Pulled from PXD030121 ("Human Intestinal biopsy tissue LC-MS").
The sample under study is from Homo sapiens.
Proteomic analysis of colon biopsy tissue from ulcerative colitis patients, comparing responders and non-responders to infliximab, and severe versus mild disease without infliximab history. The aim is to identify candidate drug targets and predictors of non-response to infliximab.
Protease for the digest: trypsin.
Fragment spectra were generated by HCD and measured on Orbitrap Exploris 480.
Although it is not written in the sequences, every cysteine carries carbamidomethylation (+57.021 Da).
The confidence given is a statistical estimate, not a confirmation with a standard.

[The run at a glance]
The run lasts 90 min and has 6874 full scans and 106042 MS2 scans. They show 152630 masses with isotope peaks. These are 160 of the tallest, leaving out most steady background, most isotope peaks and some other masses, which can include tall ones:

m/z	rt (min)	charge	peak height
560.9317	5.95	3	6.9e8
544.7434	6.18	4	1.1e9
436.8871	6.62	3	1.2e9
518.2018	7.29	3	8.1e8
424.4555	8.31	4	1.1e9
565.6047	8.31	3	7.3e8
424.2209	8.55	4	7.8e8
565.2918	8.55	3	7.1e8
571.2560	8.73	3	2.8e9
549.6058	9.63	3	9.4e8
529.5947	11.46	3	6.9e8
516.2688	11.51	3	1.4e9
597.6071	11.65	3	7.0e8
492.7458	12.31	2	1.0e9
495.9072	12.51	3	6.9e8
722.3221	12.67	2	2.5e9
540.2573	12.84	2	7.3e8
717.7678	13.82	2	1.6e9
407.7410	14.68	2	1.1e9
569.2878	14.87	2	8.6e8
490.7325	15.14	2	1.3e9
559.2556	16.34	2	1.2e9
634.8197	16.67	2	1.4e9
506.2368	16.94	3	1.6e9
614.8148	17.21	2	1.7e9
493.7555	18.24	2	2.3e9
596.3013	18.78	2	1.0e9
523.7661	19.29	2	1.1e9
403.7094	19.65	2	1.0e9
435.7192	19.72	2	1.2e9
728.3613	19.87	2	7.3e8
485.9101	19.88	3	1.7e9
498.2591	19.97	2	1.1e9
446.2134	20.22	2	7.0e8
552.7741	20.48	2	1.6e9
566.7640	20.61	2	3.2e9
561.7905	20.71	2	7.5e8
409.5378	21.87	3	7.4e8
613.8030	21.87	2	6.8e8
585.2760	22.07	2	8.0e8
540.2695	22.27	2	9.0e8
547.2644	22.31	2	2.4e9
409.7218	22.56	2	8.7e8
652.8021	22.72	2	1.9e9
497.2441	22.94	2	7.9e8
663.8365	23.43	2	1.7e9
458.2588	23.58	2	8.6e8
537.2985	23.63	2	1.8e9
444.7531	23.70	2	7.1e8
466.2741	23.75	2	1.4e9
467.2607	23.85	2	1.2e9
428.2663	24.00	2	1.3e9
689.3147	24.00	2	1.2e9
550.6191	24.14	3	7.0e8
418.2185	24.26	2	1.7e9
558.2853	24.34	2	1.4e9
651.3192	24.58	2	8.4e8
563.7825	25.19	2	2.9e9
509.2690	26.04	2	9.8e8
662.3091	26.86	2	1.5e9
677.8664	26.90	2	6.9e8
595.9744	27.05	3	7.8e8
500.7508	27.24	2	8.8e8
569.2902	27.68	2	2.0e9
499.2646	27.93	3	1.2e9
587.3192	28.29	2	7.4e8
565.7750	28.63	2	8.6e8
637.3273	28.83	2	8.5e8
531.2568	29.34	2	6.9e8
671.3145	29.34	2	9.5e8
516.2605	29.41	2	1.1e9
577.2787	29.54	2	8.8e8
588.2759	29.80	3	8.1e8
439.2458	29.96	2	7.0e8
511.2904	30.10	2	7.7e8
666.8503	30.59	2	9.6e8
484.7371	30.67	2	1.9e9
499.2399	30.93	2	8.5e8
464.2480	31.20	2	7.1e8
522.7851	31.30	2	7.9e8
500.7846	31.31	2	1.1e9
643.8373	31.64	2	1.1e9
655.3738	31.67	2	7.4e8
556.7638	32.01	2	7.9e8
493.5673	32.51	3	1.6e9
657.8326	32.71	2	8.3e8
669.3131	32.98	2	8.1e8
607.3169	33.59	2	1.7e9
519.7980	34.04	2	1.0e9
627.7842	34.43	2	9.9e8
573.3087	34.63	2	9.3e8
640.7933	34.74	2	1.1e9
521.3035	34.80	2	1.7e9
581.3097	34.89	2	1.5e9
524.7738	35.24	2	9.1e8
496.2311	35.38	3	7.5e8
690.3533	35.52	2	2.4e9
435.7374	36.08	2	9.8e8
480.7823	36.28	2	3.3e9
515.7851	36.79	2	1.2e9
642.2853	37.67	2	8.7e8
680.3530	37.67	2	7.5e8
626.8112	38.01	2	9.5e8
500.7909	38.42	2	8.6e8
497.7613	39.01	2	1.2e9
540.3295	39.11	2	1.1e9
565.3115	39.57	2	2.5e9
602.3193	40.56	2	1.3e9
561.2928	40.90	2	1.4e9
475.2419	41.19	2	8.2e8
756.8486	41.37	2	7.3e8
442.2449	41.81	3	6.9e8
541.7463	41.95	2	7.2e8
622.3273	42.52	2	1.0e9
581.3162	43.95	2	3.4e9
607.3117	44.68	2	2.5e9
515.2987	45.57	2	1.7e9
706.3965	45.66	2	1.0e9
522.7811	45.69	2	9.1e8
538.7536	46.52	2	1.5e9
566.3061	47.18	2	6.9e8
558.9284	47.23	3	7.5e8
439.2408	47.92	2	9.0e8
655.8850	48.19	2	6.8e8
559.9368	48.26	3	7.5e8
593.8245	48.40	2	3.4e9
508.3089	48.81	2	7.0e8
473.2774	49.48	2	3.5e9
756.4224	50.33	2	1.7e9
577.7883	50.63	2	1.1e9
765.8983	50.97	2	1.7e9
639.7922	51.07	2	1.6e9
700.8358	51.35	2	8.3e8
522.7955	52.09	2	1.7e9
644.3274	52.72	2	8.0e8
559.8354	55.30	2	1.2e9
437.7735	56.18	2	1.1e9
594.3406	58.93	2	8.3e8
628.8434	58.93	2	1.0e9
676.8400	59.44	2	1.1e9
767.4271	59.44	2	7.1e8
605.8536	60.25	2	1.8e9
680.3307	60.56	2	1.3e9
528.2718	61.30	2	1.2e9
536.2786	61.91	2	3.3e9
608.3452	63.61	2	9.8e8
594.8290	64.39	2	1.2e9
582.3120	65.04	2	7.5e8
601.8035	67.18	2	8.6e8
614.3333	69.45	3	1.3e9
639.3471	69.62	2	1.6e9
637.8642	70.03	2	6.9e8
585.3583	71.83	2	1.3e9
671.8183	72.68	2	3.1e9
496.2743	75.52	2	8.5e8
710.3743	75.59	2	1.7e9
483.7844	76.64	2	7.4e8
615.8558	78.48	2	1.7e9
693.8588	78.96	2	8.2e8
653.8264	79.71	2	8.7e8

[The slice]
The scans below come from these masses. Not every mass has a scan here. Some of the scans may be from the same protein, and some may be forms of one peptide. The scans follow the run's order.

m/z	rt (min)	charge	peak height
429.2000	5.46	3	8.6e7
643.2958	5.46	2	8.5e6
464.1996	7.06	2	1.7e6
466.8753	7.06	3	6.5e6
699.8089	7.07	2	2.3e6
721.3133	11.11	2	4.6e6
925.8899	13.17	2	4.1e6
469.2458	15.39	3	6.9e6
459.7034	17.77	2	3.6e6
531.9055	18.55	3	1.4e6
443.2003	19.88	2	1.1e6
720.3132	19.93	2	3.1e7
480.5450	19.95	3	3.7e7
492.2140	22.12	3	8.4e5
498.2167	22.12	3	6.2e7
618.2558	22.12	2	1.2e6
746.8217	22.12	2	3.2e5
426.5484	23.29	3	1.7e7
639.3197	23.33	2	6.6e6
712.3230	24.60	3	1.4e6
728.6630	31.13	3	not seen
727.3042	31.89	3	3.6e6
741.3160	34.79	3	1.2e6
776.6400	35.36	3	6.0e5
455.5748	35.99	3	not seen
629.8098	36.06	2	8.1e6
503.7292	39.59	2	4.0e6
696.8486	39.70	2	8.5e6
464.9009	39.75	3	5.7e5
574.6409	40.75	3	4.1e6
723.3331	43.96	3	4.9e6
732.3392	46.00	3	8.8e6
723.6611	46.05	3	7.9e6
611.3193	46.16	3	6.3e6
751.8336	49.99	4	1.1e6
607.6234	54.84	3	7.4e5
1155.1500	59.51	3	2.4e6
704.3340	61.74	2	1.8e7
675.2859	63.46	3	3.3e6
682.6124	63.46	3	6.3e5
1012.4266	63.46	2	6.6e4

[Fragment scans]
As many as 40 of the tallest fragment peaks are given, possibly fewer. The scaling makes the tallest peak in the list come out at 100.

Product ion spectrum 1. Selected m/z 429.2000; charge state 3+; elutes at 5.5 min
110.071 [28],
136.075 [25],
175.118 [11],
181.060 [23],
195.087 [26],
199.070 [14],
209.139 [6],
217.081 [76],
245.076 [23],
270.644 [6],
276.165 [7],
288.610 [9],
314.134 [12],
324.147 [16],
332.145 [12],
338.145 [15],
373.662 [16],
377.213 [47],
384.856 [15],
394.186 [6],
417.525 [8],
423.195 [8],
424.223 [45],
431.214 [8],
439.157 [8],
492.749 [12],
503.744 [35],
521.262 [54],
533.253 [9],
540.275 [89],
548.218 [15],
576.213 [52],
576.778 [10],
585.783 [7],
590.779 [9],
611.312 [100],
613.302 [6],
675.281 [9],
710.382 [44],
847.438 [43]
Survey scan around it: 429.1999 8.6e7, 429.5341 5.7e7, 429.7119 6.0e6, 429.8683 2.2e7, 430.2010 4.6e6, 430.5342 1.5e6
Shortlist:
* DEGHHVAYTTR - 0.99
Peak labels:
m/z 110.071: imm(H)
m/z 136.075: imm(Y)
m/z 175.118: y1+
m/z 195.087: GH internal
m/z 217.081: a2+
m/z 245.076: b2+
m/z 270.644: y4++
m/z 276.165: y2+
m/z 288.610: b5++
m/z 332.145: GHH internal
m/z 338.145: b6++
m/z 373.662: b7++
m/z 377.213: y3+
m/z 423.195: prec-H2O+++
m/z 424.223: y7++
m/z 431.214: GHHV internal
m/z 439.157: b4+
m/z 492.749: y8++
m/z 521.262: y9++
m/z 540.275: y4+
m/z 548.218: a5+
m/z 576.213: b5+
m/z 576.778: y10-H2O++
m/z 585.783: y10++
m/z 611.312: y5+
m/z 675.281: b6+
m/z 710.382: y6+
m/z 847.438: y7+

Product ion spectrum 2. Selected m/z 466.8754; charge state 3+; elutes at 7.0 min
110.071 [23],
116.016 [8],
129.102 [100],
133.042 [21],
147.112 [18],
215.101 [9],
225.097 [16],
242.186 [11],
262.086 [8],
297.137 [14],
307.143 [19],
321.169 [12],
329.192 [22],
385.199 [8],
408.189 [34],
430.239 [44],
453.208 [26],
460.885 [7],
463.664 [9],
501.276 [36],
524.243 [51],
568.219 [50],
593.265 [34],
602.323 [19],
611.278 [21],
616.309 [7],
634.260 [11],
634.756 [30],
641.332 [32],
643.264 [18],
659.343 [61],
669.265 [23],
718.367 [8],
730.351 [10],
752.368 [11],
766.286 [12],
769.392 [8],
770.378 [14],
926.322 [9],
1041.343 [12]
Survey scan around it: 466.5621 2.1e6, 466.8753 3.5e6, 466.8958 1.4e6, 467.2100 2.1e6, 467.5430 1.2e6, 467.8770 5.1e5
Shortlist:
* IKVDCNTCTCK - 0.99
Peak labels:
m/z 129.102: y1-H2O+
m/z 133.042: imm(C(cam))
m/z 147.112: y1+
m/z 242.186: b2+
m/z 307.143: y2+
m/z 408.189: y3+
m/z 463.664: y7-NH3++
m/z 568.219: y4+
m/z 616.309: b5+
m/z 634.260: y10-H2O++
m/z 634.756: y10-NH3++
m/z 643.264: y10++
m/z 669.265: y5+
m/z 730.351: b6+
m/z 766.286: y6-NH3+
m/z 1041.343: y8-NH3+
Another precursor seems to contribute: HSLDASQGTATGPR (3+, m/z 466.56): b2+ 225.097, y3+ 329.192, y4+ 430.239, b4+ 453.208, y5+ 501.276, b5+ 524.243, y6+ 602.323, b6+ 611.278, y7+ 659.343

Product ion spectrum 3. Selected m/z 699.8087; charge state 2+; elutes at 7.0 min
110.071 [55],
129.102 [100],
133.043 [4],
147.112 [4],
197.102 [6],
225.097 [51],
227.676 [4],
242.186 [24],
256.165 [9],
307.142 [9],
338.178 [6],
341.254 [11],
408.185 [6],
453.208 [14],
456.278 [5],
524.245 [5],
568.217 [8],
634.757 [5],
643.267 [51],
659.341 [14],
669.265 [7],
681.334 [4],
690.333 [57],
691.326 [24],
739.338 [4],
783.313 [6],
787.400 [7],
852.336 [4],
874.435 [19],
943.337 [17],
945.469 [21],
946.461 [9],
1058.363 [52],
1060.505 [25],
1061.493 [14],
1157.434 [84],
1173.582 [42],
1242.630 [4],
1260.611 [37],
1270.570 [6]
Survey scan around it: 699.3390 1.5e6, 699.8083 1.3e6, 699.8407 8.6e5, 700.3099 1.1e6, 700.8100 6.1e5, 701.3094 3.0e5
The same neutral mass as scan 2, in a different charge state and at about the same time. Shared peaks include that scan's b2+, y1+, y2+, y3+, y4+, y5+ and y10++.
Shortlist:
* IKVDCNTCTCK - 0.99
Peak labels:
m/z 129.102: y1-H2O+
m/z 133.043: imm(C(cam))
m/z 147.112: y1+
m/z 242.186: b2+
m/z 307.142: y2+
m/z 341.254: b3+
m/z 408.185: y3+
m/z 456.278: b4+
m/z 568.217: y4+
m/z 634.757: y10-NH3++
m/z 643.267: y10++
m/z 669.265: y5+
m/z 783.313: y6+
m/z 943.337: y7+
m/z 1058.363: y8+
m/z 1157.434: y9+
Another precursor seems to contribute: HSLDASQGTATGPR (2+, m/z 699.34): b2+ 225.097, b3+ 338.178, b4+ 453.208, b5+ 524.245, y7+ 659.341, b7+ 739.338, y8+ 787.400, y9+ 874.435, y10+ 945.469, y12+ 1173.582, y13+ 1260.611

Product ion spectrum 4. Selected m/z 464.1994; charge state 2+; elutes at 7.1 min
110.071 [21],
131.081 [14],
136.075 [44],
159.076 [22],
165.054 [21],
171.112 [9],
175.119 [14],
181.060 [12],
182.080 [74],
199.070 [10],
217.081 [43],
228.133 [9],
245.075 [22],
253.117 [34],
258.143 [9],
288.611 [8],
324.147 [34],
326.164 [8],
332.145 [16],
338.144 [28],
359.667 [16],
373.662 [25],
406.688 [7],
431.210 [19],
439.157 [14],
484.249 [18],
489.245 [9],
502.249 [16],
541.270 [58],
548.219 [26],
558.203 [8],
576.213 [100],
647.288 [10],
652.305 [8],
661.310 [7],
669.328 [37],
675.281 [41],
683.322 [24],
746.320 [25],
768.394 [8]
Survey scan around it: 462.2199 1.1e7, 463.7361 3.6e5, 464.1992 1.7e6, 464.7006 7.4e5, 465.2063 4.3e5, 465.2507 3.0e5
Against scan 1, this peptide measures about 358.19 Da lighter. Shared peaks include that scan's b2+, b4+, b5+, b5++, b6+, b6++ and b7++. Shifted by that mass, divided by the ion's charge: that scan's y4+ to 182.080 (y1+ here), y5+ to 253.117 (y2+ here), y7+ to 489.245 (y4+ here), y10++ to 406.688 (y7++ here).
Shortlist:
* DEGHHVAY - 0.99
Peak labels:
m/z 110.071: imm(H)
m/z 136.075: imm(Y)
m/z 171.112: VA internal
m/z 182.080: y1+
m/z 217.081: a2+
m/z 245.075: b2+
m/z 253.117: y2+
m/z 288.611: b5++
m/z 332.145: GHH internal
m/z 338.144: b6++
m/z 373.662: b7++
m/z 406.688: y7++
m/z 431.210: GHHV internal
m/z 439.157: b4+
m/z 489.245: y4+
m/z 548.219: a5+
m/z 558.203: b5-H2O+
m/z 576.213: b5+
m/z 647.288: a6+
m/z 675.281: b6+
m/z 683.322: y6+
m/z 746.320: b7+

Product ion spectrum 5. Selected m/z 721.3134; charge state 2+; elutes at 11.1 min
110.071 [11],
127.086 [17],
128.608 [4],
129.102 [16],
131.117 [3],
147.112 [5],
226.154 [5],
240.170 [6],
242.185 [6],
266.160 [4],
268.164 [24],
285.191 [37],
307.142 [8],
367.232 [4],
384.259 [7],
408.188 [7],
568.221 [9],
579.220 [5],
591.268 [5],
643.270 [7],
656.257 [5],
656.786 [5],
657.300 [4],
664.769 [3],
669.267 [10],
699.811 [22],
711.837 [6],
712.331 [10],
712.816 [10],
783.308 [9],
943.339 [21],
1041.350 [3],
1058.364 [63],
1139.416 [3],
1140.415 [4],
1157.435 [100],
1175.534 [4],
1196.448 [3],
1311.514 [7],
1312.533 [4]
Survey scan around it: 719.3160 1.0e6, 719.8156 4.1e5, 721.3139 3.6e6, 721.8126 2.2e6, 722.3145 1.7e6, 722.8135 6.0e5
Against scan 2, the neutral mass is about 43.01 Da heavier. Shared peaks include that scan's y1+, y2+, y3+, y4+ and y5+. Moved by the same mass, divided by the ion's charge: that scan's b2+ to 285.191, y10++ to 664.769.
Shortlist:
* IK(carb)VDCNTCTCK - 0.90
Peak labels:
m/z 129.102: y1-H2O+
m/z 147.112: y1+
m/z 268.164: b2-NH3+
m/z 285.191: b2+
m/z 307.142: y2+
m/z 367.232: b3-NH3+
m/z 384.259: b3+
m/z 408.188: y3+
m/z 568.221: y4+
m/z 579.220: y9++
m/z 656.257: y10-NH3++
m/z 664.769: y10++
m/z 669.267: y5+
m/z 783.308: y6+
m/z 943.339: y7+
m/z 1058.364: y8+
m/z 1139.416: y9-H2O+
m/z 1140.415: y9-NH3+
m/z 1157.435: y9+
m/z 1311.514: y10-NH3+

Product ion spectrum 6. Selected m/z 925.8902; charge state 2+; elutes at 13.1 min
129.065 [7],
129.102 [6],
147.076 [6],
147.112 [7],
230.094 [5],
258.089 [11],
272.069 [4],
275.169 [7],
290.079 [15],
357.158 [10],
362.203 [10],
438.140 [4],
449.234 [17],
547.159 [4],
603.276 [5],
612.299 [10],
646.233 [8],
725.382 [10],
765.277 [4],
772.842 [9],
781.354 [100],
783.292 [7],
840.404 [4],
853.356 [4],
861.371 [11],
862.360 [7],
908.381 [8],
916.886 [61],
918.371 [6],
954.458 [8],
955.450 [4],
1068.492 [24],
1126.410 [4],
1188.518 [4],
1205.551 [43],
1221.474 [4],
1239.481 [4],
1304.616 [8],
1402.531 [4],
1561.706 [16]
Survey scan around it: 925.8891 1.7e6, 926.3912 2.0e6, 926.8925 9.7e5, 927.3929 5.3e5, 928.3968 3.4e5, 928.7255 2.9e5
Shortlist:
* ECPCVHNNDLYSSGAK - 0.99
Peak labels:
m/z 129.065: GA internal
m/z 129.102: y1-H2O+
m/z 147.112: y1+
m/z 230.094: CP-CO internal
m/z 258.089: CP internal
m/z 272.069: b2-H2O+
m/z 275.169: y3+
m/z 290.079: b2+
m/z 357.158: PCV internal
m/z 362.203: y4+
m/z 449.234: y5+
m/z 547.159: b4+
m/z 603.276: y11++
m/z 612.299: y6+
m/z 646.233: b5+
m/z 725.382: y7+
m/z 765.277: b6-H2O+
m/z 772.842: y14-NH3++
m/z 781.354: y14++
m/z 783.292: b6+
m/z 840.404: y8+
m/z 861.371: y15++
m/z 916.886: prec-H2O++
m/z 954.458: y9+
m/z 1068.492: y10+
m/z 1126.410: b9+
m/z 1188.518: y11-NH3+
m/z 1205.551: y11+
m/z 1221.474: b10-H2O+
m/z 1239.481: b10+
m/z 1304.616: y12+
m/z 1402.531: b11+
m/z 1561.706: y14+

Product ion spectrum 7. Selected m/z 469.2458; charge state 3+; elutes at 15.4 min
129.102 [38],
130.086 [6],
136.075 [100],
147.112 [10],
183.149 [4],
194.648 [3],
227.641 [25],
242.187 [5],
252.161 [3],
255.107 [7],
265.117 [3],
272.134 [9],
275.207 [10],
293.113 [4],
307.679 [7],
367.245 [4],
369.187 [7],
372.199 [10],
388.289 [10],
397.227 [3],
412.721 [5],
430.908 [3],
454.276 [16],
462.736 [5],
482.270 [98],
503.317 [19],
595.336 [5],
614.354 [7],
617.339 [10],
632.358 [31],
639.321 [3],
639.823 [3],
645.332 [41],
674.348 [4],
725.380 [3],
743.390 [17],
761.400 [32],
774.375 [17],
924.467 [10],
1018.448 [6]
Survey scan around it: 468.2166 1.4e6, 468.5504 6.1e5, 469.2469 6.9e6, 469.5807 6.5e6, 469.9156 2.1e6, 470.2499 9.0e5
Shortlist:
* DRPIYEEDLKK - 0.99
Peak labels:
m/z 129.102: y1-H2O+
m/z 130.086: y1-NH3+
m/z 136.075: imm(Y)
m/z 147.112: y1+
m/z 194.648: y3++
m/z 242.187: LK internal
m/z 252.161: y4++
m/z 255.107: b2-NH3+
m/z 265.117: YE-CO internal
m/z 272.134: b2+
m/z 275.207: y2+
m/z 293.113: YE internal
m/z 307.679: y5-H2O++
m/z 367.245: RPI internal
m/z 369.187: b3+
m/z 372.199: y6-H2O++
m/z 388.289: y3+
m/z 430.908: y10+++
m/z 454.276: a4+
m/z 462.736: y7++
m/z 482.270: b4+
m/z 503.317: y4+
m/z 614.354: y5-H2O+
m/z 617.339: a5+
m/z 632.358: y5+
m/z 645.332: b5+
m/z 743.390: y6-H2O+
m/z 761.400: y6+
m/z 774.375: b6+
m/z 924.467: y7+
m/z 1018.448: b8+

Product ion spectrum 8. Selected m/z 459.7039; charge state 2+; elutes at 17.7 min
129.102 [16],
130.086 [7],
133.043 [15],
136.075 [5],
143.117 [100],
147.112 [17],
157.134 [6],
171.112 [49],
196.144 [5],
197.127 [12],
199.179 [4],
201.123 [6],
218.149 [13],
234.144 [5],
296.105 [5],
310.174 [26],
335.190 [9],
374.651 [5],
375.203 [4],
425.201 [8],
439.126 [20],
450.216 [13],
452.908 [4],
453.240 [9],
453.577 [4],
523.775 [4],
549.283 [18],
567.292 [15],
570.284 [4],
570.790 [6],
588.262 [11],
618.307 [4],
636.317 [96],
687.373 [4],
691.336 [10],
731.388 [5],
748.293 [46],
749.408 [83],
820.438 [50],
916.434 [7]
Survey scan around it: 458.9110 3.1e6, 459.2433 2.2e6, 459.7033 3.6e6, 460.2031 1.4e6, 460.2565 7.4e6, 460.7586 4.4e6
Shortlist:
* GLCYDYK - 0.99
Peak labels:
m/z 129.102: y1-H2O+
m/z 130.086: y1-NH3+
m/z 133.043: imm(C(cam))
m/z 136.075: imm(Y)
m/z 143.117: a2+
m/z 147.112: y1+
m/z 171.112: b2+
m/z 310.174: y2+
m/z 374.651: y5++
m/z 425.201: y3+
m/z 439.126: CYD internal
m/z 588.262: y4+
m/z 748.293: y5+

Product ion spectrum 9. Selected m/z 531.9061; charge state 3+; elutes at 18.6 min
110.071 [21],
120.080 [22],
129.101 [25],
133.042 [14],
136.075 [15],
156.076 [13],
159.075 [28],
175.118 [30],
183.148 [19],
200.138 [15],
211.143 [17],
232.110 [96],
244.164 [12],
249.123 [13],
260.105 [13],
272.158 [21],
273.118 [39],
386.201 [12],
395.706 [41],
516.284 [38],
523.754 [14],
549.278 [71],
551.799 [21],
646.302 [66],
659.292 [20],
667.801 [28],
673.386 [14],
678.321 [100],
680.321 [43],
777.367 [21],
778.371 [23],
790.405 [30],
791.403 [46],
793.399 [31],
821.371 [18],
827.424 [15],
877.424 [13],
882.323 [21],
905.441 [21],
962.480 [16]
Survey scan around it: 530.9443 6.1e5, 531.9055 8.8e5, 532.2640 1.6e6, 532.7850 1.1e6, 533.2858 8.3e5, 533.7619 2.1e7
Shortlist: none found

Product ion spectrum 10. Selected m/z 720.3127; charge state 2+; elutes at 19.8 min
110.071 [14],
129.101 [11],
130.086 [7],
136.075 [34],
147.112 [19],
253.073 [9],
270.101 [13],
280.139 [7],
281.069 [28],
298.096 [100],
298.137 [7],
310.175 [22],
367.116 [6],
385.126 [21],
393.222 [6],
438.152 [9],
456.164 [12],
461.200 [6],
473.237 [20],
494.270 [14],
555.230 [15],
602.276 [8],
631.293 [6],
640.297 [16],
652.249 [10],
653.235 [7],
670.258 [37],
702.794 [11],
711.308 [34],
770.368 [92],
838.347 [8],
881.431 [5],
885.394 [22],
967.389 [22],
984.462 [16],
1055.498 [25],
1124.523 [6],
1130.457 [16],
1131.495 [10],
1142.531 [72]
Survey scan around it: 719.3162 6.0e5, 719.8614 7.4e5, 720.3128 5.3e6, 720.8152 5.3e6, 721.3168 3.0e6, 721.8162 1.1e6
Shortlist:
* CHSAVDPAEYYK - 0.99
Peak labels:
m/z 110.071: imm(H)
m/z 129.101: y1-H2O+
m/z 130.086: y1-NH3+
m/z 136.075: imm(Y)
m/z 147.112: y1+
m/z 270.101: a2+
m/z 298.096: b2+
m/z 298.137: PAE internal
m/z 310.175: y2+
m/z 367.116: b3-H2O+
m/z 385.126: b3+
m/z 438.152: b4-H2O+
m/z 456.164: b4+
m/z 461.200: PAEY internal
m/z 473.237: y3+
m/z 555.230: b5+
m/z 602.276: y4+
m/z 631.293: y11-H2O++
m/z 640.297: y11++
m/z 652.249: b6-H2O+
m/z 670.258: b6+
m/z 711.308: prec-H2O++
m/z 770.368: y6+
m/z 838.347: b8+
m/z 885.394: y7+
m/z 967.389: b9+
m/z 984.462: y8+
m/z 1055.498: y9+
m/z 1124.523: y10-H2O+
m/z 1130.457: b10+
m/z 1142.531: y10+

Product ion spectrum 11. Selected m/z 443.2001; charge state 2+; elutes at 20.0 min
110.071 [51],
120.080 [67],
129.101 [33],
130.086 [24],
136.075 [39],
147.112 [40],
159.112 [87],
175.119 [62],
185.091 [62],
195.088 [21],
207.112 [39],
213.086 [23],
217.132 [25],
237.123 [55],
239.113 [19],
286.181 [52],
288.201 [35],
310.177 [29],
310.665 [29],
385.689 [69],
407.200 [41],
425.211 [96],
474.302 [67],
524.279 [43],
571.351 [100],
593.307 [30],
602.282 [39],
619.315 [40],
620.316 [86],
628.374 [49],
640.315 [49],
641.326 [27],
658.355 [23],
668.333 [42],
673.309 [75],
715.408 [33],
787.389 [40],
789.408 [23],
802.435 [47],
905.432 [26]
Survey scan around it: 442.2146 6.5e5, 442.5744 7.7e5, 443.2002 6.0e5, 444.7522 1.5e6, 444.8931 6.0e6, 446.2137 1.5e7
Against scan 10, the neutral mass is about 554.23 Da lighter. Recurring here: scan 10's y1+, y2+ and y4+.
Shortlist:
* DPAEYYK - 0.99
Peak labels:
m/z 129.101: y1-H2O+
m/z 130.086: y1-NH3+
m/z 136.075: imm(Y)
m/z 147.112: y1+
m/z 185.091: a2+
m/z 213.086: b2+
m/z 310.177: y2+
m/z 385.689: y6++
m/z 602.282: y4+
m/z 673.309: y5+

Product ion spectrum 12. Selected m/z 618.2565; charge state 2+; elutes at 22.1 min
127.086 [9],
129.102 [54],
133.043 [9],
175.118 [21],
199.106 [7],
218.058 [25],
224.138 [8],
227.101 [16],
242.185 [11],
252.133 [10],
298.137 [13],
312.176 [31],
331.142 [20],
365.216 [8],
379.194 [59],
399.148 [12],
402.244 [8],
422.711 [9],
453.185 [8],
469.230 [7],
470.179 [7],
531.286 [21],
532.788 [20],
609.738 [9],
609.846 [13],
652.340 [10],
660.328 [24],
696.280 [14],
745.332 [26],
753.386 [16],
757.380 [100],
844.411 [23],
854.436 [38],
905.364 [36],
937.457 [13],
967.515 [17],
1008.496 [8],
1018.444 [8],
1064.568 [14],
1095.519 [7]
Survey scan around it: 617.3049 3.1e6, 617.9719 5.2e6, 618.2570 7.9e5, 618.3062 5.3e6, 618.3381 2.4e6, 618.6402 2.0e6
Shortlist:
* CGLCGNFDHR - 0.99
Peak labels:
m/z 133.043: a1+
m/z 175.118: y1+
m/z 218.058: b2+
m/z 312.176: y2+
m/z 331.142: b3+
m/z 453.185: y7++
m/z 609.738: prec-NH3++
m/z 745.332: y6+
m/z 905.364: y7+
m/z 1018.444: y8+

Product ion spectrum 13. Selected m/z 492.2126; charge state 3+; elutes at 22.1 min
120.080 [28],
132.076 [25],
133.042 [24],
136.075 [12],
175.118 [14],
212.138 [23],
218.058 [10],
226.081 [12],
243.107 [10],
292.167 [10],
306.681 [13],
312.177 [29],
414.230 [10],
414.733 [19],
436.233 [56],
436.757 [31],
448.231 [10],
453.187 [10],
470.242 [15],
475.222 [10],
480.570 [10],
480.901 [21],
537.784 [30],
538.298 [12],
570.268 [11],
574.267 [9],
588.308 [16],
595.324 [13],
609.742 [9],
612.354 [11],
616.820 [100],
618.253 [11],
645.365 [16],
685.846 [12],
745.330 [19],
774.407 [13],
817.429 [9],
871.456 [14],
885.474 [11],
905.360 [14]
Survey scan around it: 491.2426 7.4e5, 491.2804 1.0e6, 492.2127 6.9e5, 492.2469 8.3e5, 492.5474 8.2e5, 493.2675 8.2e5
Against scan 12, the neutral mass is about 239.12 Da heavier. The two peak together, so the shorter may have broken off the longer in the ion source. The peaks in common include scan 12's y1+, y2+, y6+, y7+ and y7++. Shifted by that mass: that scan's b3+ to 570.268 (b6+ here).
Shortlist:
* GT(-h2o)VCGLCGNFDHR - 0.85
Peak labels:
m/z 120.080: imm(F)
m/z 133.042: imm(C(cam))
m/z 175.118: y1+
m/z 212.138: a3+
m/z 312.177: y2+
m/z 453.187: y7++
m/z 570.268: b6+
m/z 574.267: y4+
m/z 609.742: y10-NH3++
m/z 618.253: y10++
m/z 745.330: y6+
m/z 905.360: y7+

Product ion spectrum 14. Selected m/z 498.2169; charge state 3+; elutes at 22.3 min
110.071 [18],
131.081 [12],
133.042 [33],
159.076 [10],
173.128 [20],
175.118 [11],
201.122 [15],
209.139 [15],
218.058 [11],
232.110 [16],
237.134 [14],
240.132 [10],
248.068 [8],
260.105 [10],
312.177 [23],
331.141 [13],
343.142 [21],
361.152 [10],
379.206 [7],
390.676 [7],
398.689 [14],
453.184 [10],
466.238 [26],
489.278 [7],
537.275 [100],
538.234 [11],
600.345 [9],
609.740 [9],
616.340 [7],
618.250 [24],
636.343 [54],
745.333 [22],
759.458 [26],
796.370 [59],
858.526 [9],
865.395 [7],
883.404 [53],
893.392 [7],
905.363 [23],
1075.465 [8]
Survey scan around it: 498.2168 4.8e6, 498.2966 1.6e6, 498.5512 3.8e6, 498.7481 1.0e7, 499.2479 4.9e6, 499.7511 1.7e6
Against scan 13, the neutral mass is about 18.01 Da heavier. The peaks in common include that scan's y1+, y2+, y6+, y7+, y7++ and y10++.
Shortlist:
* GTVCGLCGNFDHR - 0.99
Peak labels:
m/z 110.071: imm(H)
m/z 131.081: a2+
m/z 133.042: imm(C(cam))
m/z 159.076: b2+
m/z 175.118: y1+
m/z 240.132: b3-H2O+
m/z 312.177: y2+
m/z 331.141: CGL internal
m/z 343.142: TVC-H2O internal
m/z 361.152: TVC internal
m/z 453.184: y7++
m/z 538.234: y9++
m/z 609.740: y10-NH3++
m/z 618.250: y10++
m/z 745.333: y6+
m/z 905.363: y7+
m/z 1075.465: y9+

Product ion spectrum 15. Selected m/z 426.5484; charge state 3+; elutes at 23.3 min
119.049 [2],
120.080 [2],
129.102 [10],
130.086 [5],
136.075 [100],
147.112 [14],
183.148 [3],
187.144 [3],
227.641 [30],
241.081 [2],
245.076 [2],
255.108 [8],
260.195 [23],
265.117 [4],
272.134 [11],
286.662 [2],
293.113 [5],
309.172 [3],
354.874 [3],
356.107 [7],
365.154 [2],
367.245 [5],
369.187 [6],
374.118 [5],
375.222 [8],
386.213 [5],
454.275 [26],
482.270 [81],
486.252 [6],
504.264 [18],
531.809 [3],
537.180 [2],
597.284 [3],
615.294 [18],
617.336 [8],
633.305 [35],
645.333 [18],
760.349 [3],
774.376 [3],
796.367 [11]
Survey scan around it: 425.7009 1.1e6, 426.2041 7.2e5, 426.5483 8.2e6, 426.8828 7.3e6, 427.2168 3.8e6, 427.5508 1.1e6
Against scan 7, the neutral mass is about 128.09 Da lighter. Shared peaks include scan 7's b2+, b3+, b4+, b5+, b6+ and y1+. Shifted by that mass: that scan's y3+ to 260.195 (y2+ here), y4+ to 375.222 (y3+ here), y5+ to 504.264 (y4+ here), y6+ to 633.305 (y5+ here), y7+ to 796.367 (y6+ here).
Shortlist:
* DRPIYEEDLK - 0.99
Peak labels:
m/z 129.102: y1-H2O+
m/z 130.086: y1-NH3+
m/z 136.075: imm(Y)
m/z 147.112: y1+
m/z 245.076: ED internal
m/z 255.108: b2-NH3+
m/z 260.195: y2+
m/z 265.117: YE-CO internal
m/z 272.134: b2+
m/z 293.113: YE internal
m/z 356.107: EED-H2O internal
m/z 367.245: RPI internal
m/z 369.187: b3+
m/z 374.118: EED internal
m/z 375.222: y3+
m/z 454.275: a4+
m/z 482.270: b4+
m/z 486.252: y4-H2O+
m/z 504.264: y4+
m/z 537.180: YEED internal
m/z 615.294: y5-H2O+
m/z 617.336: a5+
m/z 633.305: y5+
m/z 645.333: b5+
m/z 774.376: b6+
m/z 796.367: y6+

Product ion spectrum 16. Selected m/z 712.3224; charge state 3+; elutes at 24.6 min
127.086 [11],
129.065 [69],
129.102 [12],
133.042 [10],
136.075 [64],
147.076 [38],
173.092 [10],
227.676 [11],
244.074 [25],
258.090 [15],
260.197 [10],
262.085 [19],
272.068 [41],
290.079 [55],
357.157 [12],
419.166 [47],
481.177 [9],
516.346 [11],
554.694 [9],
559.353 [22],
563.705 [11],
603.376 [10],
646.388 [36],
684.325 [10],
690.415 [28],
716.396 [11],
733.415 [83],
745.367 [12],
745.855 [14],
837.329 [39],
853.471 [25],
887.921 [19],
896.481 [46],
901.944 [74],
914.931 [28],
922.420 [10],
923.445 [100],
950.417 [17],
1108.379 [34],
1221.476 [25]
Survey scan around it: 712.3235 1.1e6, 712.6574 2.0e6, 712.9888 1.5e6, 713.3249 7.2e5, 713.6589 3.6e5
Shortlist:
* ECPCVHNNDLYSSGAK(carb)IK - 0.40
Peak labels:
m/z 129.065: GA internal
m/z 129.102: y1-H2O+
m/z 133.042: imm(C(cam))
m/z 136.075: imm(Y)
m/z 258.090: CP internal
m/z 260.197: y2+
m/z 262.085: a2+
m/z 272.068: b2-H2O+
m/z 290.079: b2+
m/z 357.157: PCV internal
m/z 481.177: HNND internal
m/z 554.694: b9-H2O++
m/z 559.353: y5+
m/z 563.705: b9++
m/z 646.388: y6+
m/z 716.396: y7-NH3+
m/z 733.415: y7+
m/z 745.367: y13++
m/z 896.481: y8+
m/z 914.931: y16-NH3++
m/z 923.445: y16++
m/z 1108.379: b9-H2O+
m/z 1221.476: b10-H2O+

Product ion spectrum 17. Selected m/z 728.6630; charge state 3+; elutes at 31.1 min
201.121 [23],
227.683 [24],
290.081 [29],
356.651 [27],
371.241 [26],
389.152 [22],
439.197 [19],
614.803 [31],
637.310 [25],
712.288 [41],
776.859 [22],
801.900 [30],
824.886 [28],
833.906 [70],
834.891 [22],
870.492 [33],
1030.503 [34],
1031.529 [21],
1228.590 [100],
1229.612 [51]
Shortlist:
* VECEPPPM(ox)PTCSNGLQPVR - 0.90
Peak labels:
m/z 201.121: a2+
m/z 290.081: EC internal
m/z 371.241: y3+
m/z 389.152: b3+
m/z 439.197: PPPM(ox) internal
m/z 614.803: y11++
m/z 712.288: b6+
m/z 776.859: y14-NH3++
m/z 801.900: y15-CH4SO++
m/z 824.886: y15-H2O++
m/z 833.906: y15++
m/z 870.492: y8+
m/z 1030.503: y9+
m/z 1228.590: y11+

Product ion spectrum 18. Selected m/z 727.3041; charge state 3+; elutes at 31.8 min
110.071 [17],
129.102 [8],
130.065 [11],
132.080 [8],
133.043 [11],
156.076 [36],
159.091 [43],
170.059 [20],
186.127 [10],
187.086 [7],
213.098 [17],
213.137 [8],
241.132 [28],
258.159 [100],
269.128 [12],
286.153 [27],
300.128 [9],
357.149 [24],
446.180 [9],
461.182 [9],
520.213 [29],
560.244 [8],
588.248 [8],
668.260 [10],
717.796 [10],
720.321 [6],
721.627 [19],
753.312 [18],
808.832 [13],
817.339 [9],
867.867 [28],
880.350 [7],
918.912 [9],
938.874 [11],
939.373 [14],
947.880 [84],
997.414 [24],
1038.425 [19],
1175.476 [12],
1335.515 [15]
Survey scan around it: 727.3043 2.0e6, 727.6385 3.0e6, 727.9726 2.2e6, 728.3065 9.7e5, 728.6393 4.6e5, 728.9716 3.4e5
Shortlist:
* WVCTQAVCHGTCSIYGSGH - 0.99
Peak labels:
m/z 110.071: imm(H)
m/z 133.043: imm(C(cam))
m/z 156.076: y1+
m/z 159.091: imm(W)
m/z 213.098: y2+
m/z 258.159: a2+
m/z 286.153: b2+
m/z 300.128: y3+
m/z 357.149: y4+
m/z 446.180: b3+
m/z 461.182: CTQA internal
m/z 520.213: y5+
m/z 588.248: y11++
m/z 668.260: y12++
m/z 717.796: y13++
m/z 720.321: y7+
m/z 721.627: prec-NH3+++
m/z 753.312: y14++
m/z 808.832: y15-NH3++
m/z 817.339: y15++
m/z 867.867: y16++
m/z 880.350: y8+
m/z 938.874: y17-H2O++
m/z 939.373: y17-NH3++
m/z 947.880: y17++
m/z 997.414: y18++
m/z 1038.425: y10+
m/z 1175.476: y11+
m/z 1335.515: y12+

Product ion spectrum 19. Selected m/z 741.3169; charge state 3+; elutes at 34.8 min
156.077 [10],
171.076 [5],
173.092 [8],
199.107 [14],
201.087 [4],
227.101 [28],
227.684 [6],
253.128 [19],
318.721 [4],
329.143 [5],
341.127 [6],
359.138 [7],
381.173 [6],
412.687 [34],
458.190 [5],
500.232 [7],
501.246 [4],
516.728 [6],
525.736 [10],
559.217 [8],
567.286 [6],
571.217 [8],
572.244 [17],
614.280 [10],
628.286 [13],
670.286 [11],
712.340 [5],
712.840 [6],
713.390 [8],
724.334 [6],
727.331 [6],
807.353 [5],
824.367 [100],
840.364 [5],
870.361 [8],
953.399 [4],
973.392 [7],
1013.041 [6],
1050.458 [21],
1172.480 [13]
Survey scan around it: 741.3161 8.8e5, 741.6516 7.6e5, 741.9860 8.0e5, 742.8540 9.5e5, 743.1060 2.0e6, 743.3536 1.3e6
Shortlist:
* EAPTCPDVSTNPEPCSLNPH - 0.99
Peak labels:
m/z 156.077: y1+
m/z 173.092: a2+
m/z 199.107: PT internal
m/z 201.087: b2+
m/z 227.101: PE internal
m/z 253.128: y2+
m/z 341.127: PTC-H2O internal
m/z 359.138: PTC internal
m/z 381.173: b4-H2O+
m/z 412.687: y7++
m/z 500.232: PDVST internal
m/z 516.728: y9-H2O++
m/z 525.736: y9++
m/z 559.217: b5+
m/z 567.286: y5+
m/z 571.217: PTCPD internal
m/z 572.244: PCSLN internal
m/z 614.280: PDVSTN internal
m/z 670.286: PTCPDV internal
m/z 807.353: y7-NH3+
m/z 824.367: y7+
m/z 870.361: b8+
m/z 953.399: y8+
m/z 1050.458: y9+
m/z 1172.480: b11+

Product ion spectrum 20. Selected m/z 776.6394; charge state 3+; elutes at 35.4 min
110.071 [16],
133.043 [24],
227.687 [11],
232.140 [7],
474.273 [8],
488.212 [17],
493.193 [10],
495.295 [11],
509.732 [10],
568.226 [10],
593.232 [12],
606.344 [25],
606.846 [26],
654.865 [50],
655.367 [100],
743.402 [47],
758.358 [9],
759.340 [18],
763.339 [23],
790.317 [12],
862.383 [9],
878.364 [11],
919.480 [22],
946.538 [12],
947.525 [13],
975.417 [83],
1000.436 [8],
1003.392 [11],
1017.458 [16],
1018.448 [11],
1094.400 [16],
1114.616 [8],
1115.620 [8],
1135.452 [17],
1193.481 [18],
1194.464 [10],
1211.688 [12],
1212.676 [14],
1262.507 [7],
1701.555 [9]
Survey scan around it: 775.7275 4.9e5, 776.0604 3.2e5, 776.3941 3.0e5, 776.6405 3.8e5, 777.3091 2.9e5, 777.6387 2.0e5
Shortlist:
* YHTECVSGCVCPDGLMDDGR - 0.90
Peak labels:
m/z 110.071: imm(H)
m/z 133.043: imm(C(cam))
m/z 232.140: y2+
m/z 488.212: y9++
m/z 568.226: y10++
m/z 593.232: y5+
m/z 763.339: y7+
m/z 790.317: b6+
m/z 878.364: y8+
m/z 975.417: y9+
m/z 1094.400: b9+
m/z 1135.452: y10+

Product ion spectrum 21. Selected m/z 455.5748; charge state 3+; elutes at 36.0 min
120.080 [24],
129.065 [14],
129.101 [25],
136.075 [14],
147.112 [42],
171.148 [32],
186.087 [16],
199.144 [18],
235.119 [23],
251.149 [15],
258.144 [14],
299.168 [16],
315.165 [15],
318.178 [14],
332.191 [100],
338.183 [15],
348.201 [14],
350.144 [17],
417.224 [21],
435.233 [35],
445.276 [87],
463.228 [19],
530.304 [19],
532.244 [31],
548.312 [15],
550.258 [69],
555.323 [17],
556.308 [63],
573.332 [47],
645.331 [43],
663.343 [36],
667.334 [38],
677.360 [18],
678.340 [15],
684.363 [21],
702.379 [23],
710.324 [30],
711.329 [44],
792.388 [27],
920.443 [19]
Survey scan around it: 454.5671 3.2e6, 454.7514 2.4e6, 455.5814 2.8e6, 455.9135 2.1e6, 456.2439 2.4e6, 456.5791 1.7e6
Shortlist:
* DPHLSLEQLGQK - 0.99
Peak labels:
m/z 129.101: y1-H2O+
m/z 147.112: y1+
m/z 186.087: GQ internal
m/z 235.119: PH internal
m/z 251.149: HL internal
m/z 258.144: y2-NH3+
m/z 299.168: QLG internal
m/z 315.165: y3-NH3+
m/z 332.191: y3+
m/z 338.183: HLS internal
m/z 348.201: PHL internal
m/z 350.144: b3+
m/z 435.233: a4+
m/z 445.276: y4+
m/z 463.228: b4+
m/z 532.244: b5-H2O+
m/z 548.312: PHLSL internal
m/z 550.258: b5+
m/z 556.308: y5-NH3+
m/z 573.332: y5+
m/z 645.331: b6-H2O+
m/z 663.343: b6+
m/z 677.360: PHLSLE internal
m/z 684.363: y6-H2O+
m/z 702.379: y6+
m/z 792.388: b7+
m/z 920.443: b8+

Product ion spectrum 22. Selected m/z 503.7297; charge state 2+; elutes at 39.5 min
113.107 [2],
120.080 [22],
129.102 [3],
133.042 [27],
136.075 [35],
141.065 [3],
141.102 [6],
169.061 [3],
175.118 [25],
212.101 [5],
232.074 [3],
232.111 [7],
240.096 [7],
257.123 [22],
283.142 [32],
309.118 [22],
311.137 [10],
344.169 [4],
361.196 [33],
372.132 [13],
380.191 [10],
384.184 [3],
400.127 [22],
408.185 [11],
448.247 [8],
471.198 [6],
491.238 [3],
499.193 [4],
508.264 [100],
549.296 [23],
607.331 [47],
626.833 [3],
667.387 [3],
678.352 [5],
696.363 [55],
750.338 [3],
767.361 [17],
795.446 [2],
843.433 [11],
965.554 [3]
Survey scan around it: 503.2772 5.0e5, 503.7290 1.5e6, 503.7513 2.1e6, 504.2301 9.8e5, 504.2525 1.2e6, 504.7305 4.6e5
Shortlist:
* (pyro)-EGACVFWR - 0.75
Peak labels:
m/z 120.080: imm(F)
m/z 133.042: imm(C(cam))
m/z 141.065: a2+
m/z 169.061: b2+
m/z 175.118: y1+
m/z 212.101: a3+
m/z 232.074: AC internal
m/z 240.096: b3+
m/z 344.169: y2-NH3+
m/z 361.196: y2+
m/z 372.132: a4+
m/z 384.184: y5++
m/z 400.127: b4+
m/z 471.198: a5+
m/z 491.238: y3-NH3+
m/z 499.193: b5+
m/z 508.264: y3+
m/z 607.331: y4+
m/z 750.338: y5-NH3+
m/z 767.361: y5+

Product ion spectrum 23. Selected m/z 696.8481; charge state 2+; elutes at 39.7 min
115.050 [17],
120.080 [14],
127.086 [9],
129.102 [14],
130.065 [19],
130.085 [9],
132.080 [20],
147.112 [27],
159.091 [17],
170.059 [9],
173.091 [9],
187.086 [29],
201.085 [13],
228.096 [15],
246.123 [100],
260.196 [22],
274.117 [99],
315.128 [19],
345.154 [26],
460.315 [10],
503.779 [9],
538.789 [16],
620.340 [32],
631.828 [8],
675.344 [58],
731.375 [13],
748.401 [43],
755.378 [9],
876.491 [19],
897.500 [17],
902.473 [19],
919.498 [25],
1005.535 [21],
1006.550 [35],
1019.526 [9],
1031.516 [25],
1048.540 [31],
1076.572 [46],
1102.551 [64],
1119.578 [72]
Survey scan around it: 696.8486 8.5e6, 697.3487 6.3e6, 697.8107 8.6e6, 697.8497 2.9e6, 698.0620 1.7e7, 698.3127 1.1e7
Shortlist:
* SWAEK(carb)QCSILK - 0.90
Peak labels:
m/z 129.102: y1-H2O+
m/z 130.085: y1-NH3+
m/z 147.112: y1+
m/z 159.091: imm(W)
m/z 173.091: AE-CO internal
m/z 201.085: AE internal
m/z 246.123: a2+
m/z 260.196: y2+
m/z 274.117: b2+
m/z 345.154: b3+
m/z 460.315: y4+
m/z 620.340: y5+
m/z 731.375: y6-NH3+
m/z 748.401: y6+
m/z 902.473: y7-NH3+
m/z 919.498: y7+
m/z 1031.516: y8-NH3+
m/z 1048.540: y8+
m/z 1102.551: y9-NH3+
m/z 1119.578: y9+

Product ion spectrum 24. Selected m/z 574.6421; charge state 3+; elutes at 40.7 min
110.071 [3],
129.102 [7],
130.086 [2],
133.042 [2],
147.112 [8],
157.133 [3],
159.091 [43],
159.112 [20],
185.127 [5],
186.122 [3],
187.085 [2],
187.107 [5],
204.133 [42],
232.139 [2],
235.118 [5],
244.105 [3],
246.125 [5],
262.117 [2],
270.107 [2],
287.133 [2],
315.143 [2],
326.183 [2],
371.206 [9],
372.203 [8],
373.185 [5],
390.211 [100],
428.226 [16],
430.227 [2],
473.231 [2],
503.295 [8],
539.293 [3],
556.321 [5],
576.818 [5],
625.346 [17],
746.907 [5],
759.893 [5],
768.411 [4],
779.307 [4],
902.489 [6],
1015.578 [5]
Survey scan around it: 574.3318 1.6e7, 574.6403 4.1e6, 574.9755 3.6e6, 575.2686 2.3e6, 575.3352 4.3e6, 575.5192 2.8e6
Shortlist:
* SVK(carb)DPHLSLEQLGQK - 0.35
Peak labels:
m/z 110.071: imm(H)
m/z 129.102: y1-H2O+
m/z 130.086: y1-NH3+
m/z 147.112: y1+
m/z 159.112: a2+
m/z 187.107: b2+
m/z 473.231: b4+
m/z 576.818: y10++
m/z 625.346: y11++
m/z 759.893: y13-NH3++
m/z 768.411: y13++
m/z 902.489: y8+
m/z 1015.578: y9+

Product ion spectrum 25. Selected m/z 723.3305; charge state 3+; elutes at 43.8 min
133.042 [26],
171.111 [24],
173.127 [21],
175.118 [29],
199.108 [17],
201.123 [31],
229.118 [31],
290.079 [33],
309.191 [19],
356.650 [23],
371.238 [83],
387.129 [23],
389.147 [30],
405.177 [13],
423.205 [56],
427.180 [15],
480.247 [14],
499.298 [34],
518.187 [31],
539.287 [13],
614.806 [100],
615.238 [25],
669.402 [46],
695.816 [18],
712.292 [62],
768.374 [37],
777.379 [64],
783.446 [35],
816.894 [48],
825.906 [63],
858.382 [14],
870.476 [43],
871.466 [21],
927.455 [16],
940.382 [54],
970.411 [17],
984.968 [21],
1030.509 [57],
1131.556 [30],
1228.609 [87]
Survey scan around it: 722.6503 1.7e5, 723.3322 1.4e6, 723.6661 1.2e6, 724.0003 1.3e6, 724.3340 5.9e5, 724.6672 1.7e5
Relative to scan 17, the neutral mass is about 16.00 Da lighter. Recurring here: scan 17's b3+, b6+, y3+, y8+, y9+, y11+ and y11++. Moved by the same mass, divided by the ion's charge: that scan's y15++ to 825.906.
Shortlist:
* VECEPPPMPTCSNGLQPVR - 0.99
Peak labels:
m/z 133.042: imm(C(cam))
m/z 171.111: GL internal
m/z 175.118: y1+
m/z 199.108: PT internal
m/z 201.123: a2+
m/z 229.118: b2+
m/z 290.079: EC internal
m/z 371.238: y3+
m/z 387.129: CEP internal
m/z 389.147: b3+
m/z 423.205: PPPM internal
m/z 499.298: y4+
m/z 518.187: b4+
m/z 614.806: y11++
m/z 615.238: b5+
m/z 669.402: y6+
m/z 712.292: b6+
m/z 768.374: y14-H2O++
m/z 777.379: y14++
m/z 783.446: y7+
m/z 816.894: y15-H2O++
m/z 825.906: y15++
m/z 870.476: y8+
m/z 940.382: b8+
m/z 1030.509: y9+
m/z 1131.556: y10+
m/z 1228.609: y11+

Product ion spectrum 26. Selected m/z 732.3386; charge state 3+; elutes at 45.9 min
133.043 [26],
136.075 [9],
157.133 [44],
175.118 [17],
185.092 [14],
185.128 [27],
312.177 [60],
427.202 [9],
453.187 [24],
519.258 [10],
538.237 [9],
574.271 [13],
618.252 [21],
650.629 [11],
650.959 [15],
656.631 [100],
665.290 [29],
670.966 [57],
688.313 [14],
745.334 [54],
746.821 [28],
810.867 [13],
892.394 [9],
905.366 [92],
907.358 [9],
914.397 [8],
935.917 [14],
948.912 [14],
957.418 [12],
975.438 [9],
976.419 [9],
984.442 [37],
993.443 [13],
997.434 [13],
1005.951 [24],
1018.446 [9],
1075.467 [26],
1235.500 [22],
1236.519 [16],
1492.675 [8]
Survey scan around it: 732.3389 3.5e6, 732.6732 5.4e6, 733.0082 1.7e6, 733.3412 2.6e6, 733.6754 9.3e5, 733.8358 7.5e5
Shortlist: unassigned

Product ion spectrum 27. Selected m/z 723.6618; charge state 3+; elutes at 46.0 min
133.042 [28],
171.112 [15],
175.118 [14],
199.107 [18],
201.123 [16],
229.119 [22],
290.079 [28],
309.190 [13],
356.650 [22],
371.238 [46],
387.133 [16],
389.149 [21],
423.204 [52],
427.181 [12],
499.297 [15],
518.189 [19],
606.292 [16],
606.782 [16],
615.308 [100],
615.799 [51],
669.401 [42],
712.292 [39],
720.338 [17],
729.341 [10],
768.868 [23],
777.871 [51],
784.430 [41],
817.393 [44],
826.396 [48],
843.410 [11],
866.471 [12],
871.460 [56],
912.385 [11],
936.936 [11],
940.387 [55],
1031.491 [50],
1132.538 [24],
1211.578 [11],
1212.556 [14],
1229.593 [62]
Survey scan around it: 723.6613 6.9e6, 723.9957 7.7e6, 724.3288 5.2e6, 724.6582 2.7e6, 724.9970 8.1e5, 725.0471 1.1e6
Relative to scan 25, the neutral mass is about 0.99 Da heavier. The peaks in common include that scan's b3+, b4+, b6+, b8+, y1+, y3+, y4+ and y6+. Moved by the same mass: scan 25's y7+ to 784.430, y8+ to 871.460, y9+ to 1031.491, y10+ to 1132.538, y11+ to 1229.593.
Shortlist:
* VECEPPPMPTCSN(deam)GLQPVR - 0.99
Peak labels:
m/z 133.042: imm(C(cam))
m/z 171.112: GL internal
m/z 175.118: y1+
m/z 199.107: PT internal
m/z 201.123: a2+
m/z 229.119: b2+
m/z 290.079: EC internal
m/z 371.238: y3+
m/z 387.133: CEP internal
m/z 389.149: b3+
m/z 423.204: PPPM internal
m/z 499.297: y4+
m/z 518.189: b4+
m/z 606.292: y11-H2O++
m/z 606.782: y11-NH3++
m/z 669.401: y6+
m/z 712.292: b6+
m/z 720.338: y13-H2O++
m/z 729.341: y13++
m/z 768.868: y14-H2O++
m/z 777.871: y14++
m/z 784.430: y7+
m/z 817.393: y15-H2O++
m/z 826.396: y15++
m/z 871.460: y8+
m/z 940.387: b8+
m/z 1031.491: y9+
m/z 1132.538: y10+
m/z 1211.578: y11-H2O+
m/z 1212.556: y11-NH3+
m/z 1229.593: y11+

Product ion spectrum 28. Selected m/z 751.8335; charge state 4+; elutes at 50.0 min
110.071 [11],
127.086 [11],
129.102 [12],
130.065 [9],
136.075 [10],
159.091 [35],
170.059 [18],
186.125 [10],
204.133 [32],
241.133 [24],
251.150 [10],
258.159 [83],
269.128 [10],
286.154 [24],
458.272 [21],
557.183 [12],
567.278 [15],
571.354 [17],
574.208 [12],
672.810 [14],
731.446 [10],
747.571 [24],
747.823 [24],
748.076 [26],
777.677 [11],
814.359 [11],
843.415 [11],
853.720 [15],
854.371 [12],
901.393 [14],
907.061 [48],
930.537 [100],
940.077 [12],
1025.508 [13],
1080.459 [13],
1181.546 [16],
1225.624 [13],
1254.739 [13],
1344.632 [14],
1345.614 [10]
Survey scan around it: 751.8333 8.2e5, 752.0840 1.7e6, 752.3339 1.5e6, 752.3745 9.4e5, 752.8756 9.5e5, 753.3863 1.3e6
Relative to scan 18, this peptide measures about 824.41 Da heavier. Recurring here: that scan's b2+. Moved by the same mass, divided by the ion's charge: that scan's y4+ to 1181.546 (y11+ here), y5+ to 1344.632 (y12+ here), y12++ to 1080.459 (y19++ here).
Shortlist:
* WVCTQAVCHGTCSIYGSGHYITFDGK - 0.90
Peak labels:
m/z 110.071: imm(H)
m/z 129.102: y1-H2O+
m/z 136.075: imm(Y)
m/z 159.091: imm(W)
m/z 186.125: y2-H2O+
m/z 204.133: y2+
m/z 258.159: a2+
m/z 286.154: b2+
m/z 567.278: y5+
m/z 672.810: y12++
m/z 747.571: prec-NH3++++
m/z 747.823: prec-NH3++++ M+1
m/z 748.076: prec-NH3++++ M+2
m/z 843.415: y7+
m/z 853.720: y23+++
m/z 907.061: y24+++
m/z 940.077: y25+++
m/z 1080.459: y19++
m/z 1181.546: y11+
m/z 1344.632: y12+

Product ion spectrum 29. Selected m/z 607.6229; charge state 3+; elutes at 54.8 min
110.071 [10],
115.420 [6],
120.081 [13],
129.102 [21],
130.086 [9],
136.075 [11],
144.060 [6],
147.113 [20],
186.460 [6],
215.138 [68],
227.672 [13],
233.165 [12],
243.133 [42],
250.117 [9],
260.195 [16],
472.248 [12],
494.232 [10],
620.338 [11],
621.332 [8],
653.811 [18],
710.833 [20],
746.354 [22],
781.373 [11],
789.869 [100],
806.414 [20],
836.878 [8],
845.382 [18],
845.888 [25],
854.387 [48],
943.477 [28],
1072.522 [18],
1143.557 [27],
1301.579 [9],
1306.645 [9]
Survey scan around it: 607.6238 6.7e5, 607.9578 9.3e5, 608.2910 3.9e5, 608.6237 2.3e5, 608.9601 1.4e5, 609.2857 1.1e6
Shortlist:
* IESANYAEHWCSLLK - 0.99
Peak labels:
m/z 110.071: imm(H)
m/z 129.102: y1-H2O+
m/z 130.086: y1-NH3+
m/z 136.075: imm(Y)
m/z 147.113: y1+
m/z 215.138: a2+
m/z 243.133: b2+
m/z 260.195: y2+
m/z 472.248: y7++
m/z 620.338: y5+
m/z 653.811: y10++
m/z 710.833: y11++
m/z 746.354: y12++
m/z 789.869: y13++
m/z 806.414: y6+
m/z 845.382: y14-H2O++
m/z 845.888: y14-NH3++
m/z 854.387: y14++
m/z 943.477: y7+
m/z 1072.522: y8+
m/z 1143.557: y9+

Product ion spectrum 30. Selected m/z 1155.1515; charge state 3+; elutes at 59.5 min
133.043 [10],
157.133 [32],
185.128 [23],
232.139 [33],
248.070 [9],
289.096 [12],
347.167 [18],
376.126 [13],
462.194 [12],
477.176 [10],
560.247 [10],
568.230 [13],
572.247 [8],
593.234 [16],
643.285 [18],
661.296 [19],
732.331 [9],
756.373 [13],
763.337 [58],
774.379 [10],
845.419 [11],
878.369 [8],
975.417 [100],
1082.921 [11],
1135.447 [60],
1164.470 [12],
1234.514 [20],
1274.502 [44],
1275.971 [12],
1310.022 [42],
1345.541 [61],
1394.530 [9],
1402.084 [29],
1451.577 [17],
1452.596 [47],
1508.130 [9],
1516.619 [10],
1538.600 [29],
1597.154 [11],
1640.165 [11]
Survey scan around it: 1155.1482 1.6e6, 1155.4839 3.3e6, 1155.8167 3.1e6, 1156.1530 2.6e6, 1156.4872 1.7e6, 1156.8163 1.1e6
Against scan 20, this peptide measures about 1135.54 Da heavier. Recurring here: that scan's y2+, y5+, y7+, y8+, y9+, y10+ and y10++.
Shortlist:
* ALSCQTLAAGYYHTECVSGCVCPDGLMDDGR - 0.99
Peak labels:
m/z 133.043: imm(C(cam))
m/z 157.133: a2+
m/z 185.128: b2+
m/z 232.139: y2+
m/z 248.070: SC internal
m/z 289.096: CQ internal
m/z 347.167: y3+
m/z 376.126: SCQ internal
m/z 462.194: y4+
m/z 477.176: SCQT internal
m/z 560.247: b5+
m/z 568.230: y10++
m/z 593.234: y5+
m/z 643.285: b6-H2O+
m/z 661.296: b6+
m/z 756.373: b7-H2O+
m/z 763.337: y7+
m/z 774.379: b7+
m/z 845.419: b8+
m/z 878.369: y8+
m/z 975.417: y9+
m/z 1082.921: y19++
m/z 1135.447: y10+
m/z 1164.470: y20++
m/z 1234.514: y11+
m/z 1274.502: y22++
m/z 1310.022: y23++
m/z 1345.541: y24++
m/z 1394.530: y12+
m/z 1402.084: y25++
m/z 1451.577: y13+
m/z 1452.596: y26++
m/z 1508.130: y27-NH3++
m/z 1516.619: y27++
m/z 1538.600: y14+
m/z 1640.165: y29++

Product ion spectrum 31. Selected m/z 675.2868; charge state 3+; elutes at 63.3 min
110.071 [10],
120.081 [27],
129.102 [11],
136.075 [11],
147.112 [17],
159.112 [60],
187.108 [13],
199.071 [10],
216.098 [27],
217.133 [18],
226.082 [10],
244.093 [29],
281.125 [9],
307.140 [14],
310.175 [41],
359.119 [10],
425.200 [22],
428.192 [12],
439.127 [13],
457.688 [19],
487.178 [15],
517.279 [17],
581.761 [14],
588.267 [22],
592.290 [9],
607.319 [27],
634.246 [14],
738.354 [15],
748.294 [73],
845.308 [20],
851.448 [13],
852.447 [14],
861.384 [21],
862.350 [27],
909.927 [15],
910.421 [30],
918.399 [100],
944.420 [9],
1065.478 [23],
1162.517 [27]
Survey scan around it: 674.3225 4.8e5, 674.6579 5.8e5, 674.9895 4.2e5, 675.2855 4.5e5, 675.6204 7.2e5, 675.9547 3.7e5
Relative to scan 8, the neutral mass is about 1105.45 Da heavier. Shared peaks include that scan's y1+, y2+, y3+, y4+ and y5+.
Shortlist:
* NEDQFGNGPFGLCYDYK - 0.99
Peak labels:
m/z 120.081: imm(F)
m/z 129.102: y1-H2O+
m/z 136.075: imm(Y)
m/z 147.112: y1+
m/z 216.098: a2+
m/z 226.082: b2-H2O+
m/z 244.093: b2+
m/z 310.175: y2+
m/z 359.119: b3+
m/z 425.200: y3+
m/z 439.127: CYD internal
m/z 487.178: b4+
m/z 581.761: y9++
m/z 588.267: y4+
m/z 634.246: b5+
m/z 748.294: y5+
m/z 845.308: b8-NH3+
m/z 861.384: y6+
m/z 918.399: y7+
m/z 1065.478: y8+
m/z 1162.517: y9+

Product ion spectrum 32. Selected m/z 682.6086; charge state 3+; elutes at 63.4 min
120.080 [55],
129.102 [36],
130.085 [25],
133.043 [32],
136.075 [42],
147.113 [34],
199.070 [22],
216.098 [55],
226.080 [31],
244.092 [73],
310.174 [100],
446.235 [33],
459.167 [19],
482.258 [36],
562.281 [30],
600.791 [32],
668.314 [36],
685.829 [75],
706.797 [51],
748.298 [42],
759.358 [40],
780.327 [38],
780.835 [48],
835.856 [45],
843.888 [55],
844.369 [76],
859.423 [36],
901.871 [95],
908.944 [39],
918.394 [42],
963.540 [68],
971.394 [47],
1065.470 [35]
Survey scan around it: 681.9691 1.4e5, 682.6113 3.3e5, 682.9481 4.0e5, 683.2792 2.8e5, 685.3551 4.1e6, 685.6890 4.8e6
Shortlist: none found

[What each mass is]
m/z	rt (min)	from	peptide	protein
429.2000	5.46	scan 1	DEGHHVAYTTR	MUC2
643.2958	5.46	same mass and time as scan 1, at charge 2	DEGHHVAYTTR	MUC2
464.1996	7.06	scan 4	DEGHHVAY	MUC2
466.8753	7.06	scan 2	IKVDCNTCTCK	MUC2
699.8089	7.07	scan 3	IKVDCNTCTCK	MUC2
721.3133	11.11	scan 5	IK(carb)VDCNTCTCK	MUC2
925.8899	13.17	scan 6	ECPCVHNNDLYSSGAK	MUC2
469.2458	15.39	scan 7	DRPIYEEDLKK	MUC2
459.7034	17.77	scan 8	GLCYDYK	MUC2
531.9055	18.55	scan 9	unknown	-
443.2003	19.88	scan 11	DPAEYYK	MUC2
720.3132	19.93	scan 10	CHSAVDPAEYYK	MUC2
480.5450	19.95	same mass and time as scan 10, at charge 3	CHSAVDPAEYYK	MUC2
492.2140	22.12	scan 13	GT(-h2o)VCGLCGNFDHR	MUC2
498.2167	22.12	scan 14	GTVCGLCGNFDHR	MUC2
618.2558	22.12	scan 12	CGLCGNFDHR	MUC2
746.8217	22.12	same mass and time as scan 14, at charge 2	GTVCGLCGNFDHR	MUC2
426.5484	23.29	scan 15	DRPIYEEDLK	MUC2
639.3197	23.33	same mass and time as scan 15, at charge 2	DRPIYEEDLK	MUC2
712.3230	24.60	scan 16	ECPCVHNNDLYSSGAK(carb)IK (only a guess)	MUC2, if the peptide is right
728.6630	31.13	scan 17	VECEPPPM(ox)PTCSNGLQPVR	MUC2
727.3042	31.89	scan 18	WVCTQAVCHGTCSIYGSGH	MUC2
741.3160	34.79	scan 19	EAPTCPDVSTNPEPCSLNPH	MUC2
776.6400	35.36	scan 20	YHTECVSGCVCPDGLMDDGR	MUC2
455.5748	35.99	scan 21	DPHLSLEQLGQK	MUC2
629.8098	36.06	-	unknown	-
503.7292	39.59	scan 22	(pyro)-EGACVFWR (uncertain)	MUC2, if the peptide is right
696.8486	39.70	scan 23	SWAEK(carb)QCSILK	MUC2
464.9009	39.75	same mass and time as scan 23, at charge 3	SWAEK(carb)QCSILK	MUC2
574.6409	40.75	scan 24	SVK(carb)DPHLSLEQLGQK (only a guess)	MUC2, if the peptide is right
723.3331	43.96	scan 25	VECEPPPMPTCSNGLQPVR	MUC2
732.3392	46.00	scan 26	unknown	-
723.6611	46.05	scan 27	VECEPPPMPTCSN(deam)GLQPVR	MUC2
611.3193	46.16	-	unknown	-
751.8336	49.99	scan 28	WVCTQAVCHGTCSIYGSGHYITFDGK	MUC2
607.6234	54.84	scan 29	IESANYAEHWCSLLK	MUC2
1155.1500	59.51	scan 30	ALSCQTLAAGYYHTECVSGCVCPDGLMDDGR	MUC2
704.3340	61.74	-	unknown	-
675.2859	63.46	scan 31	NEDQFGNGPFGLCYDYK	MUC2
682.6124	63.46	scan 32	unknown	-
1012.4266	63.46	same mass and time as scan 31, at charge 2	NEDQFGNGPFGLCYDYK	MUC2

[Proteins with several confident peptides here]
- Scans 1, 2, 3, 4, 5, 6, 7, 8, 10, 11, 12, 13, 14, 15, 17, 18, 19, 20, 21, 23, 25, 27, 28, 29, 30 and 31: 21 peptides of Mucin-2 (MUC2, Q02817). These scans cover residues 578-592, 601-612, 781-811, 819-845, 849-874, 942-952, 986-998, 1023-1042, 1045-1055, 1170-1180, 1343-1354, 1367-1383 and 4556-4574 of its 5289 residues. Scans 16, 22 and 24 may belong here too.